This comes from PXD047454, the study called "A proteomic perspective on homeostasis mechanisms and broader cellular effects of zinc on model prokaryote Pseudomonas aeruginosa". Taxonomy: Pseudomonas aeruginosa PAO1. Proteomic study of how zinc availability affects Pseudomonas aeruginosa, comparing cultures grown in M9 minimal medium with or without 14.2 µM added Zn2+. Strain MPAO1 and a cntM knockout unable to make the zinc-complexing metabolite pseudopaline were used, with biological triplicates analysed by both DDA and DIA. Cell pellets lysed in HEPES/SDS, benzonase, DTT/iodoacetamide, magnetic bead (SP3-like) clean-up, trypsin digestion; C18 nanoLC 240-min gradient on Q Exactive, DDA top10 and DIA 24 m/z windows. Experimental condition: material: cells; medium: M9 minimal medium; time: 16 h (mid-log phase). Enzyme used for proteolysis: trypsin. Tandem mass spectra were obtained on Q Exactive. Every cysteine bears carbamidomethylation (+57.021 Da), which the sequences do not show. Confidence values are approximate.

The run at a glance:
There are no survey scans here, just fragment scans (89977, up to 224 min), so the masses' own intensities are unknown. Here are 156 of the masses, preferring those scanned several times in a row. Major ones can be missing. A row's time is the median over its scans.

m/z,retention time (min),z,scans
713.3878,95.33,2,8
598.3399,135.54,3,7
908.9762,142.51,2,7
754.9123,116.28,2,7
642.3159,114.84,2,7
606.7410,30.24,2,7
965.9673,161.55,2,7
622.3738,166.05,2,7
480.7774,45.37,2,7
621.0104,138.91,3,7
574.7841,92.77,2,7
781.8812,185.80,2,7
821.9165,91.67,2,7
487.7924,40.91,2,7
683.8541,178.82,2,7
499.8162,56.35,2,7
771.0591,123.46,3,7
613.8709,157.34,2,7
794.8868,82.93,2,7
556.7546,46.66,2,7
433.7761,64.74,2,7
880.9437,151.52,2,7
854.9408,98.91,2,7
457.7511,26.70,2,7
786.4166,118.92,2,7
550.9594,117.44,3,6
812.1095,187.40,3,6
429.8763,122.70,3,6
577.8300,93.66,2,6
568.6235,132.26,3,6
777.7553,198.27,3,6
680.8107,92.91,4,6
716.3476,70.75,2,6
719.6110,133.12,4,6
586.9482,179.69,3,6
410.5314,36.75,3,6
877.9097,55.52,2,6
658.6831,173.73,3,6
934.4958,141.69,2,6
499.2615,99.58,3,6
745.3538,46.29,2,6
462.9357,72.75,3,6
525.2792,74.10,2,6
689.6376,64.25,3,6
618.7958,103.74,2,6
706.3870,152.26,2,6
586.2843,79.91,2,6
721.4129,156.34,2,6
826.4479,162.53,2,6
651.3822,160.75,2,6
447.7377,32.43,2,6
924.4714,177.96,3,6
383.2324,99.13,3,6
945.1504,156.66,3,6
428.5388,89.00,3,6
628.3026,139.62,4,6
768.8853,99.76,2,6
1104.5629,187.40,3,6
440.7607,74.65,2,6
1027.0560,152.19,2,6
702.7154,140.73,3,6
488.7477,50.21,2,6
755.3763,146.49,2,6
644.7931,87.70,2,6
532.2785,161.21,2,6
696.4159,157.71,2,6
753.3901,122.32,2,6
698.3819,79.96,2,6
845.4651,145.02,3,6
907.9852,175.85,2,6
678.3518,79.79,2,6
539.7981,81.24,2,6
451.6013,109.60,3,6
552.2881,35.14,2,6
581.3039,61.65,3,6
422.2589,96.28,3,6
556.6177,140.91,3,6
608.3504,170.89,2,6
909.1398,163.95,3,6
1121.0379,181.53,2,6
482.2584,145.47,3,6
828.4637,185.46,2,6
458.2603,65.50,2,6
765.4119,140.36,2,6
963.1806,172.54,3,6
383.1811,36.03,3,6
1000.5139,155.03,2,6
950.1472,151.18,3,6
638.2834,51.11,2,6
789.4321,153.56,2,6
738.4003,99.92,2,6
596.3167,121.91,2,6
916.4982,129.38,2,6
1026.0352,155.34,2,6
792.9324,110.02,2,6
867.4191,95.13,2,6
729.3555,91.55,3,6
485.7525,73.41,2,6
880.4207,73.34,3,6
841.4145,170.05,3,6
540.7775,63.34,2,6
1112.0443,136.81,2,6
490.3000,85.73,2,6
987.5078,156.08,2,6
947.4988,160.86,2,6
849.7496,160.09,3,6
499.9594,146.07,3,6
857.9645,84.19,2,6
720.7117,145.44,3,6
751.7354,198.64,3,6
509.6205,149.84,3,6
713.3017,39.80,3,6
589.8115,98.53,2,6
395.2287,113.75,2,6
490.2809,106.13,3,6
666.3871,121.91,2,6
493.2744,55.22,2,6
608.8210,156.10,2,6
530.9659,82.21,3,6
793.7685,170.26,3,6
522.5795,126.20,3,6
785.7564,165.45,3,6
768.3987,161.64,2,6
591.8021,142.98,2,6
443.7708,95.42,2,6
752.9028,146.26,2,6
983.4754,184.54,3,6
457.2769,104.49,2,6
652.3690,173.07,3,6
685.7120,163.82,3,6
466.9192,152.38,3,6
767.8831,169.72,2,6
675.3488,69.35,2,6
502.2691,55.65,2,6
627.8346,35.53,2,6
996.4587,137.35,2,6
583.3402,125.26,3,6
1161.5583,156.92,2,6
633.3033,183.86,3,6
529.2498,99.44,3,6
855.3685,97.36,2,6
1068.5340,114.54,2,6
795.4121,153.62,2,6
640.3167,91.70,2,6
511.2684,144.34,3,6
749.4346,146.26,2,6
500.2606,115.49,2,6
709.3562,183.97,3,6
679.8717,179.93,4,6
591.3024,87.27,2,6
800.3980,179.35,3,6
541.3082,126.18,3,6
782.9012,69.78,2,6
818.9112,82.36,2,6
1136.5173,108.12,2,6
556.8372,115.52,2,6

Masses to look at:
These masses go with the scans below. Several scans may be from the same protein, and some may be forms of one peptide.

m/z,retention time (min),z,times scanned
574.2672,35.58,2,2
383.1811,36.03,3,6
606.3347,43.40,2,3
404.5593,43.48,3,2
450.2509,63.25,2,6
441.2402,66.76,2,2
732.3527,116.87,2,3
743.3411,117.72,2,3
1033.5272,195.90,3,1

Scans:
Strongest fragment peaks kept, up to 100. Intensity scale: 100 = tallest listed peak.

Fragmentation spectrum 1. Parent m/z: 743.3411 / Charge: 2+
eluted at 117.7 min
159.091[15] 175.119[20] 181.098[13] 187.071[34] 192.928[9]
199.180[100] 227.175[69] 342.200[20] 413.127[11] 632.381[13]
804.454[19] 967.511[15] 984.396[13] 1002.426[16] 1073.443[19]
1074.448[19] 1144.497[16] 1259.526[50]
Peptide call: LLDAAGYQAAVDAEG with a sodium ion in place of a proton (+21.982 Da); the site is not settled
ID confidence: 40%
From: Glycine cleavage system H protein 2 (gcvH2, Q9HTX6), if the peptide is right
Fragment assignments: 187.071 y2-H2O; 199.180 a2; 227.175 b2; 342.200 b3; 413.127 y4; 984.396 y10-H2O; 1002.426 y10; 1073.443 y11; 1074.448 y11 13C; 1144.497 y12; 1259.526 y13

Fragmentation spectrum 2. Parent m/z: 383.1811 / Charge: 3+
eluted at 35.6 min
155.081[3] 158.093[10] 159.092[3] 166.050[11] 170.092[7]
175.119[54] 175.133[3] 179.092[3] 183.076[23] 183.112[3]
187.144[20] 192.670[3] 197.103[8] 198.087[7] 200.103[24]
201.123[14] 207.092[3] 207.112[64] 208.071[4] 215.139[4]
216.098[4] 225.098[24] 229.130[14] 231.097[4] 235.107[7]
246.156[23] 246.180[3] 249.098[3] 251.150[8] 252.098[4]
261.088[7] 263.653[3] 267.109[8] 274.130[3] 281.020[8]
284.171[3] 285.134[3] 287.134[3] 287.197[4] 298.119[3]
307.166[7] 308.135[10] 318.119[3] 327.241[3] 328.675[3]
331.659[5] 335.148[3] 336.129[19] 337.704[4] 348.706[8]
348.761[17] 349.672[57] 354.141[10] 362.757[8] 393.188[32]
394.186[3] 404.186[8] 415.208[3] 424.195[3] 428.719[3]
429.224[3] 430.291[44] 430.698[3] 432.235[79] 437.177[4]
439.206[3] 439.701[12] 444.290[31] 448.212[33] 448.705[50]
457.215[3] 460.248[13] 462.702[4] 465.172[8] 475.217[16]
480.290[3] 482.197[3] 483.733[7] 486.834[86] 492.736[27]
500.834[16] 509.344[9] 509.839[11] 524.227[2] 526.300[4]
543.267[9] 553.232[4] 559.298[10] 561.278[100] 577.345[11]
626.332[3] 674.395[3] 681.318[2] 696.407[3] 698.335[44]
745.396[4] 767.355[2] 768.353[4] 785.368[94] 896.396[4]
Peptide call: YAQSHEWAR
ID confidence: 99%
From: Glycine cleavage system H protein 2 (gcvH2, Q9HTX6)
Fragment assignments: 158.093 y1-NH3; 159.092 imm. W; 175.119 y1; 197.103 internal-SH-CO; 198.087 internal-QS-H2O; 200.103 internal-AQ; 207.112 a2; 216.098 internal-QS; 225.098 internal-SH; 229.130 y2-NH3; 235.107 b2; 246.156 y2; 249.098 internal-HE-H2O; 267.109 internal-HE; 287.134 internal-AQS; 336.129 internal-SHE-H2O; 349.672 y5²⁺; 354.141 internal-SHE; 393.188 y6²⁺; 415.208 y3-NH3; 424.195 internal-AQSH; 432.235 y3; 448.212 y7-H2O²⁺; 448.705 y7-NH3²⁺; 457.215 y7²⁺; 482.197 internal-QSHE; 483.733 y8-H2O²⁺; 492.736 y8²⁺; 524.227 internal-HEWA; 543.267 y4-H2O; 561.278 y4; 698.335 y5; 767.355 y6-H2O; 785.368 y6; 896.396 y7-NH3

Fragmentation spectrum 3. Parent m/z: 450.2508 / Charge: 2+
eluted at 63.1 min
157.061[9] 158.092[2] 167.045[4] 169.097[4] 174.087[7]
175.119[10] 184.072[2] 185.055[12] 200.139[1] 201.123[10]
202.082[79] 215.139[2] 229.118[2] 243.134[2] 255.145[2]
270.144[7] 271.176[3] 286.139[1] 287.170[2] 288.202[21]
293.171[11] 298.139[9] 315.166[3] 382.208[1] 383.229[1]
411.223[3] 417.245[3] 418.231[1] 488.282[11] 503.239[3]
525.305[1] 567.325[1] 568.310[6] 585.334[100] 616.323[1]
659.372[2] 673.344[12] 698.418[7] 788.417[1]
Peptide call: SNIPAELR
ID confidence: 99%
From: Glycine cleavage system H protein 2 (gcvH2, Q9HTX6)
Fragment assignments: 158.092 y1-NH3; 169.097 internal-PA; 174.087 a2; 175.119 y1; 184.072 b2-H2O; 185.055 b2-NH3; 202.082 b2; 215.139 internal-EL-CO; 243.134 internal-EL; 271.176 y2-NH3; 287.170 a3; 288.202 y2; 293.171 y5²⁺; 298.139 b3-NH3; 315.166 b3; 411.223 internal-IPAE; 417.245 y3; 488.282 y4; 567.325 y5-H2O; 568.310 y5-NH3; 585.334 y5; 698.418 y6
Likely interfering peptide: DIGLACPR (2+, m/z 451.23): 229.118 b2; 286.139 b3; 503.239 y4; 616.323 y5; 673.344 y6

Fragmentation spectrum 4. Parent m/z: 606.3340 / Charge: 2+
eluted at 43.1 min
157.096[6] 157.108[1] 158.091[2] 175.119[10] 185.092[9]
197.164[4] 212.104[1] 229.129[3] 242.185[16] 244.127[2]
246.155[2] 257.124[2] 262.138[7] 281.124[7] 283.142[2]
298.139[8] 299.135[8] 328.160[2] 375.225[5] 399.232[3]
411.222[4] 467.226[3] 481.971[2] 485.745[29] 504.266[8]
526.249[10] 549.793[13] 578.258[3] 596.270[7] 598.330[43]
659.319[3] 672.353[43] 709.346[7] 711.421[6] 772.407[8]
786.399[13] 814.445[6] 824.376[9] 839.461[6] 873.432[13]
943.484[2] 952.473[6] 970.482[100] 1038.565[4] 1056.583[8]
Peptide call: LKPSNPAELDK
ID confidence: 99%
From: Glycine cleavage system H protein 2 (gcvH2, Q9HTX6)
Fragment assignments: 157.096 internal-PS-CO; 185.092 internal-PS; 212.104 internal-NP; 242.185 b2; 244.127 y2-H2O; 262.138 y2; 281.124 internal-PSN-H2O; 283.142 internal-NPA; 298.139 internal-PAE; 299.135 internal-PSN; 375.225 y3; 411.222 internal-PAEL; 467.226 internal-PSNPA; 485.745 y9²⁺; 504.266 y4; 526.249 internal-PAELD; 549.793 y10²⁺; 596.270 internal-PSNPAE; 672.353 y6; 786.399 y7; 873.432 y8; 952.473 y9-H2O; 970.482 y9
Likely interfering peptide: RLEAQLQQAR (2+, m/z 606.84): 175.119 y1; 246.155 y2; 399.232 b3; 598.330 b5; 1038.565 b9; 1056.583 y9

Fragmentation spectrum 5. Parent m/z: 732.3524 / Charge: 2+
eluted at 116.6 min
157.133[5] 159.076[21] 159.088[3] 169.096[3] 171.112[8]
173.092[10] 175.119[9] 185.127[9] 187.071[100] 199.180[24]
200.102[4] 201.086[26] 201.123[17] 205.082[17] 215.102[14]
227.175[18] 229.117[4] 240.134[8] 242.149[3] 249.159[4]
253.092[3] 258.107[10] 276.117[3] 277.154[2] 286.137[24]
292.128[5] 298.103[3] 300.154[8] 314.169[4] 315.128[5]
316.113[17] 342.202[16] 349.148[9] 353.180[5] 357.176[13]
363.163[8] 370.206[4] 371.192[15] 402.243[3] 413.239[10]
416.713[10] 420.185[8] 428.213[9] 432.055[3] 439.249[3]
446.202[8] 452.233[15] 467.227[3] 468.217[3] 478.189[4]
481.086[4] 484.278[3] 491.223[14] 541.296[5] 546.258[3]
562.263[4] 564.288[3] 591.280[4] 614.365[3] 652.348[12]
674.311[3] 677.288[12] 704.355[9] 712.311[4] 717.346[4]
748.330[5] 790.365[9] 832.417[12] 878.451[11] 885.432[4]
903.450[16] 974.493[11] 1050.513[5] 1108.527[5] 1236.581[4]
Peptide call: LLDAAGYQAAVDAEG
ID confidence: 99%
From: Glycine cleavage system H protein 2 (gcvH2, Q9HTX6)
Fragment assignments: 187.071 y2-H2O; 199.180 a2; 200.102 internal-AAG; 205.082 y2; 227.175 b2; 242.149 internal-AAV; 258.107 y3-H2O; 276.117 y3; 286.137 internal-AVD; 292.128 internal-AGY; 298.103 internal-DAE-H2O; 300.154 internal-LDA; 315.128 internal-DAAG; 316.113 internal-DAE; 342.202 b3; 349.148 internal-GYQ; 357.176 internal-AAVD; 363.163 internal-YQA; 370.206 internal-QAAV; 371.192 internal-LDAA; 413.239 b4; 420.185 internal-AGYQ; 484.278 b5; 541.296 b6; 704.355 b7; 832.417 b8; 885.432 b9-H2O; 903.450 b9; 974.493 b10

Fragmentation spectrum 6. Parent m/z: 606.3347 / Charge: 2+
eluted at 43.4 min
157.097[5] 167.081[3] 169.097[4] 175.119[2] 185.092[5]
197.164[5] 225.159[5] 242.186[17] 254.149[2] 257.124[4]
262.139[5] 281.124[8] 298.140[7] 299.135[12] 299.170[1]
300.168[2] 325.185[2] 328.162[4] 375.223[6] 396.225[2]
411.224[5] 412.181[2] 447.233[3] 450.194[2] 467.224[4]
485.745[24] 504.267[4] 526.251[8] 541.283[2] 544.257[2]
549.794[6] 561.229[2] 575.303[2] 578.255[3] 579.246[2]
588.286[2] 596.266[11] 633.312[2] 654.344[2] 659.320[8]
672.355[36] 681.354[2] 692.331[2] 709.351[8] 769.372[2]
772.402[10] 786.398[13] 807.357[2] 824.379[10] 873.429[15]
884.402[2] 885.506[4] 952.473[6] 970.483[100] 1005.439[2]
Same precursor as scan 4 and at about the same time. The peaks in common include that scan's y3, y4, y6, y7, y8, y9, y9²⁺ and y10²⁺.
Peptide call: LKPSNPAELDK
ID confidence: 99%
From: Glycine cleavage system H protein 2 (gcvH2, Q9HTX6)
Fragment assignments: 157.097 internal-PS-CO; 167.081 internal-PS-H2O; 169.097 internal-PA; 185.092 internal-PS; 225.159 b2-NH3; 242.186 b2; 262.139 y2; 281.124 internal-PSN-H2O; 298.140 internal-PAE; 299.135 internal-PSN; 375.223 y3; 411.224 internal-PAEL; 412.181 internal-NPAE; 467.224 internal-PSNPA; 485.745 y9²⁺; 504.267 y4; 526.251 internal-PAELD; 541.283 y10-NH3²⁺; 549.794 y10²⁺; 575.303 y5; 596.266 internal-PSNPAE; 654.344 y6-H2O; 672.355 y6; 769.372 y7-NH3; 786.398 y7; 873.429 y8; 952.473 y9-H2O; 970.483 y9

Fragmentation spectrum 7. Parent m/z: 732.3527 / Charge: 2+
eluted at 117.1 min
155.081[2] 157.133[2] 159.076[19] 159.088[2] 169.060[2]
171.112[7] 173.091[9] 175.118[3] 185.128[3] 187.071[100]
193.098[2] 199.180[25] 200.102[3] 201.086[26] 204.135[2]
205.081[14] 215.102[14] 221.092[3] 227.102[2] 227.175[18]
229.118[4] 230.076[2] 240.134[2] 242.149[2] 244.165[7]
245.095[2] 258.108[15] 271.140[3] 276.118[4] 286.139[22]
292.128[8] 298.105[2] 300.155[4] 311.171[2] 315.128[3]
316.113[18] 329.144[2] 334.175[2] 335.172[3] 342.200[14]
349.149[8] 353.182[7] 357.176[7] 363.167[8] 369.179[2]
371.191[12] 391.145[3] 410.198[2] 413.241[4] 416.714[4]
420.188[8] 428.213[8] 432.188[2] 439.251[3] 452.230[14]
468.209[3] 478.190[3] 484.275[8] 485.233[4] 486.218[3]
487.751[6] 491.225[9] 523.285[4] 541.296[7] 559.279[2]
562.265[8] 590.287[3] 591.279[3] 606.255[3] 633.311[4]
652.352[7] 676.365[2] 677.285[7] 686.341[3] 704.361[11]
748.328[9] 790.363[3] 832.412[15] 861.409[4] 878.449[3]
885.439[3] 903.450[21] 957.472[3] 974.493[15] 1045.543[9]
The same precursor as scan 5. Recurring here: that scan's b5, b6, b7, b8, b9, b10, y2 and y3.
Peptide call: LLDAAGYQAAVDAEG
ID confidence: 99%
From: Glycine cleavage system H protein 2 (gcvH2, Q9HTX6)
Fragment assignments: 171.112 internal-AV; 173.091 internal-AE-CO; 187.071 y2-H2O; 193.098 internal-GY-CO; 199.180 a2; 200.102 internal-QA; 201.086 internal-AE; 205.081 y2; 215.102 internal-VD; 221.092 internal-GY; 227.175 b2; 229.118 internal-LD; 242.149 internal-AAV; 258.108 y3-H2O; 271.140 internal-QAA; 276.118 y3; 286.139 internal-AVD; 292.128 internal-YQ; 298.105 internal-DAE-H2O; 300.155 internal-LDA; 315.128 internal-DAAG; 316.113 internal-DAE; 342.200 b3; 349.149 internal-GYQ; 357.176 internal-AAVD; 363.167 internal-YQA; 371.191 internal-LDAA; 391.145 y4; 413.241 b4; 420.188 internal-AGYQ; 484.275 b5; 523.285 b6-H2O; 541.296 b6; 676.365 a7; 686.341 b7-H2O; 704.361 b7; 832.412 b8; 885.439 b9-H2O; 903.450 b9; 957.472 b10-NH3; 974.493 b10

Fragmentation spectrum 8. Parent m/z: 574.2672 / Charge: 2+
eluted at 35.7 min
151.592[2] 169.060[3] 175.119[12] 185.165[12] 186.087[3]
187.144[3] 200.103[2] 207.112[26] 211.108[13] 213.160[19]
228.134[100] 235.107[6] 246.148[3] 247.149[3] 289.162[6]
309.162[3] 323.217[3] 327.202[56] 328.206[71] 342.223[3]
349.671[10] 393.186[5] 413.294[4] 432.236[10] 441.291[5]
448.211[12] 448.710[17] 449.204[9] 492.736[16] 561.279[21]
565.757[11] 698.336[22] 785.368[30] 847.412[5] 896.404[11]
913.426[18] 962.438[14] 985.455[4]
The same neutral mass as scan 2, at another charge and at about the same time. The peaks in common include scan 2's y1, y3, y4, y5, y5²⁺, y6, y6²⁺ and y8²⁺.
Peptide call: YAQSHEWAR
ID confidence: 99%
From: Glycine cleavage system H protein 2 (gcvH2, Q9HTX6)
Fragment assignments: 175.119 y1; 207.112 a2; 235.107 b2; 349.671 y5²⁺; 393.186 y6²⁺; 432.236 y3; 448.211 y7-H2O²⁺; 492.736 y8²⁺; 561.279 y4; 565.757 p-NH3²⁺; 698.336 y5; 785.368 y6; 896.404 y7-NH3; 913.426 y7

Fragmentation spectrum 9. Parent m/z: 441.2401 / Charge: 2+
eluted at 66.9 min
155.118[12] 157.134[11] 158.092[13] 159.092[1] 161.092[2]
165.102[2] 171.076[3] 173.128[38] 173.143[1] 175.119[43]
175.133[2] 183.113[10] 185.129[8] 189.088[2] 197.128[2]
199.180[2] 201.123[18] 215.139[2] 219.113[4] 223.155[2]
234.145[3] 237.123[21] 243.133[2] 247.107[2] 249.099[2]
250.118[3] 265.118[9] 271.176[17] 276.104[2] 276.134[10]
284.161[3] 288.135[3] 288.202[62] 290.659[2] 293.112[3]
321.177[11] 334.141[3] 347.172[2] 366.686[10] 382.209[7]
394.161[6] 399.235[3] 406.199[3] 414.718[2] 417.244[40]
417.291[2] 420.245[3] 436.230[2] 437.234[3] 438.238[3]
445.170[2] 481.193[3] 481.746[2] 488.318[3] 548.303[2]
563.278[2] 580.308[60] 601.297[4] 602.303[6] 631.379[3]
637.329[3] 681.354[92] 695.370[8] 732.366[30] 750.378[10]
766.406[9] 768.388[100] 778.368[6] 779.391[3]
Peptide call: LSTYELR
ID confidence: 99%
From: Transcription antitermination protein NusB (nusB, Q9HWX6)
Fragment assignments: 158.092 y1-NH3; 161.092 internal-ST-CO; 171.076 internal-ST-H2O; 173.128 a2; 175.119 y1; 183.113 b2-H2O; 189.088 internal-ST; 201.123 b2; 215.139 internal-EL-CO; 237.123 internal-TY-CO; 243.133 internal-EL; 247.107 internal-TY-H2O; 265.118 internal-TY; 271.176 y2-NH3; 284.161 b3-H2O; 288.202 y2; 290.659 y4²⁺; 293.112 internal-YE; 394.161 internal-TYE; 399.235 y3-H2O; 406.199 internal-YEL; 417.244 y3; 481.193 internal-STYE; 563.278 y4-NH3; 580.308 y4; 681.354 y5; 750.378 y6-H2O; 768.388 y6

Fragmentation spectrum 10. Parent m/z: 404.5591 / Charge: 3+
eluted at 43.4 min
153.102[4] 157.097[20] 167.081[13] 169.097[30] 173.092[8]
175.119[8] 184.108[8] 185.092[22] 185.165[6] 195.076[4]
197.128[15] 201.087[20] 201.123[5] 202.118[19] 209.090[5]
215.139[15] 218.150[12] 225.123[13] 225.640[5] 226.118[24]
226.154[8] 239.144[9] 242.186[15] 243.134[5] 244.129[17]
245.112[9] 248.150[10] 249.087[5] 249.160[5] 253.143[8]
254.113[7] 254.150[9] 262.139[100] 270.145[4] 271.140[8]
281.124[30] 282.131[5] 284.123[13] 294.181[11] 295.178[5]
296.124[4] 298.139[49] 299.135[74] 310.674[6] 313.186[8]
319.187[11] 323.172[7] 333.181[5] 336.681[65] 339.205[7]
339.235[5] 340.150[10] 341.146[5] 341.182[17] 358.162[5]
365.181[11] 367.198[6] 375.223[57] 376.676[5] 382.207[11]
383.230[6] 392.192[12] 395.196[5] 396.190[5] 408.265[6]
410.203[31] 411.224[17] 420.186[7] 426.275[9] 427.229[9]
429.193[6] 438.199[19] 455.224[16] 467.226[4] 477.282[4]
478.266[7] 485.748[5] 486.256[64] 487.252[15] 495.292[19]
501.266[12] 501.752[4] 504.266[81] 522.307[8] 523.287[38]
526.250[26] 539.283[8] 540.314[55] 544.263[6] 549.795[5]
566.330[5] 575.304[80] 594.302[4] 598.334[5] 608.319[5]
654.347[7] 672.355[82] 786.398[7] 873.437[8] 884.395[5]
Same neutral mass as scan 6, at another charge and at about the same time. Shared peaks include scan 6's y3, y4, y5, y6, y7, y8, y9²⁺ and y10²⁺.
Peptide call: LKPSNPAELDK
ID confidence: 99%
From: Glycine cleavage system H protein 2 (gcvH2, Q9HTX6)
Fragment assignments: 157.097 internal-PS-CO; 167.081 internal-PS-H2O; 169.097 internal-PA; 173.092 internal-AE-CO; 185.092 internal-PS; 201.087 internal-AE; 215.139 internal-EL-CO; 225.123 internal-EL-H2O; 226.154 internal-KP; 242.186 b2; 243.134 internal-EL; 244.129 y2-H2O; 245.112 y2-NH3; 262.139 y2; 281.124 internal-PSN-H2O; 295.178 internal-KPS-H2O; 298.139 internal-PAE; 299.135 internal-PSN; 310.674 b6-NH3²⁺; 313.186 internal-KPS; 319.187 b6²⁺; 336.681 y6²⁺; 339.235 b3; 340.150 internal-ELD-H2O; 358.162 internal-ELD; 375.223 y3; 396.190 internal-PSNP; 411.224 internal-PAEL; 426.275 b4; 427.229 internal-KPSN; 467.226 internal-PSNPA; 485.748 y9²⁺; 486.256 y4-H2O; 504.266 y4; 522.307 b5-H2O; 523.287 b5-NH3; 526.250 internal-PAELD; 540.314 b5; 549.795 y10²⁺; 575.304 y5; 654.347 y6-H2O; 672.355 y6; 786.398 y7; 873.437 y8

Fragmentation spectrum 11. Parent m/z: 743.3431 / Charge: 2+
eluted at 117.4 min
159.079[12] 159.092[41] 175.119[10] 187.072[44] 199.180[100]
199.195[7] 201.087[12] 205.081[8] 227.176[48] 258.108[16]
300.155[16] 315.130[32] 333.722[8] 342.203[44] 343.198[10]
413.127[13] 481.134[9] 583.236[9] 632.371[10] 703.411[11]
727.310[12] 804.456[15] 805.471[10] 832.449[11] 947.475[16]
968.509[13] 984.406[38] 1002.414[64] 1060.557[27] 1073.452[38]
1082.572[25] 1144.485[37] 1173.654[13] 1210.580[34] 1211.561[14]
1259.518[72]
Against scan 7, the neutral mass is about 21.98 Da heavier. Shared peaks include that scan's b2, b3 and y2. Moved by the same mass: scan 7's y4 to 413.127.
Peptide call: LLDAAGYQAAVDAEG with a sodium ion in place of a proton (+21.982 Da); the site is not settled
ID confidence: 90%
From: Glycine cleavage system H protein 2 (gcvH2, Q9HTX6)
Fragment assignments: 187.072 y2-H2O; 199.180 a2; 201.087 internal-AE; 205.081 y2; 227.176 b2; 258.108 y3-H2O; 300.155 internal-LDA; 315.130 internal-DAAG; 342.203 b3; 413.127 y4; 583.236 y6; 984.406 y10-H2O; 1002.414 y10; 1073.452 y11; 1144.485 y12; 1210.580 b12; 1259.518 y13

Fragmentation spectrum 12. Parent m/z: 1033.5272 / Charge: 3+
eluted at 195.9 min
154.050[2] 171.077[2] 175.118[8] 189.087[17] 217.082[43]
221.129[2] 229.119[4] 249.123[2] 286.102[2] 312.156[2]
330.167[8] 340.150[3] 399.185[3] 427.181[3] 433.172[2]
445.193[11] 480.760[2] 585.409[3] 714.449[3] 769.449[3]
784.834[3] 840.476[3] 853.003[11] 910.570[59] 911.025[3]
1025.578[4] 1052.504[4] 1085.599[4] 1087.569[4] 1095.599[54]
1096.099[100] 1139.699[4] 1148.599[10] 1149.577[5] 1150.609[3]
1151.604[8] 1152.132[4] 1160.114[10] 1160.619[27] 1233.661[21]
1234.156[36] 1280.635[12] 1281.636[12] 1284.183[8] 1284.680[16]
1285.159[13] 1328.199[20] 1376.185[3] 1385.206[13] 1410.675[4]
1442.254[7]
Peptide call: SELDSTFEPCLDRPLAEIDPVELAILR
ID confidence: 90%
From: Transcription antitermination protein NusB (nusB, Q9HWX6)
Fragment assignments: 175.118 y1; 189.087 a2; 217.082 b2; 221.129 internal-TF-CO; 229.119 internal-LD; 249.123 internal-TF; 312.156 b3-H2O; 330.167 b3; 427.181 b4-H2O; 445.193 b4; 585.409 y5; 714.449 y6; 853.003 y15²⁺; 910.570 y8; 1095.599 y19²⁺; 1096.099 y19²⁺ 13C; 1151.604 y20-NH3²⁺; 1160.114 y20²⁺; 1233.661 y21²⁺; 1234.156 y21²⁺ 13C; 1284.183 y22²⁺; 1284.680 y22²⁺ 13C; 1385.206 y24²⁺

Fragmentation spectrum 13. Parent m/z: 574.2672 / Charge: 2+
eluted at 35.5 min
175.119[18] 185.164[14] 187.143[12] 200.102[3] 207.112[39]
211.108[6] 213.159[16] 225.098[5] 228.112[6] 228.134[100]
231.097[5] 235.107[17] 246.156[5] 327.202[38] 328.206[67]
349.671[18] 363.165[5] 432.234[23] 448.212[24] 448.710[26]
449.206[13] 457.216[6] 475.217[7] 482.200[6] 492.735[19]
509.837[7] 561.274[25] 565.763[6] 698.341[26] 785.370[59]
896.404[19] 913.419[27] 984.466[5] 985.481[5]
Same precursor as scan 8 and at about the same time. Recurring here: that scan's y1, y3, y4, y5, y5²⁺, y6, y7 and y8²⁺.
Peptide call: YAQSHEWAR
ID confidence: 99%
From: Glycine cleavage system H protein 2 (gcvH2, Q9HTX6)
Fragment assignments: 175.119 y1; 200.102 internal-AQ; 207.112 a2; 225.098 internal-SH; 235.107 b2; 246.156 y2; 349.671 y5²⁺; 363.165 b3; 432.234 y3; 448.212 y7-H2O²⁺; 448.710 y7-H2O²⁺ 13C; 457.216 y7²⁺; 482.200 internal-QSHE; 492.735 y8²⁺; 561.274 y4; 698.341 y5; 785.370 y6; 896.404 y7-NH3; 913.419 y7; 984.466 y8

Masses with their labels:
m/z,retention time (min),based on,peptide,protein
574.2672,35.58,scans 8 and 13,YAQSHEWAR,gcvH2
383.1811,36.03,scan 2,YAQSHEWAR,gcvH2
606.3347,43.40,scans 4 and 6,LKPSNPAELDK,gcvH2
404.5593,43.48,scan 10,LKPSNPAELDK,gcvH2
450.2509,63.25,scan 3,SNIPAELR,gcvH2
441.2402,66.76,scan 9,LSTYELR,nusB
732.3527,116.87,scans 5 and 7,LLDAAGYQAAVDAEG,gcvH2
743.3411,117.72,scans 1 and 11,LLDAAGYQAAVDAEG with a sodium ion in place of a proton (+21.982 Da); the site is not settled,gcvH2
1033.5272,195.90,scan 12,SELDSTFEPCLDRPLAEIDPVELAILR,nusB

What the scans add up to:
- Scans 2, 3, 4, 5, 6, 7, 8, 10, 11 and 13: 4 peptides of Glycine cleavage system H protein 2 (gcvH2, Q9HTX6). These scans cover residues 2-18 and 104-129 of its 129 residues. Scan 1 may belong here too.
- Scans 9 and 12: 2 peptides of Transcription antitermination protein NusB (nusB, Q9HWX6). These scans cover residues 75-108 of its 159 residues.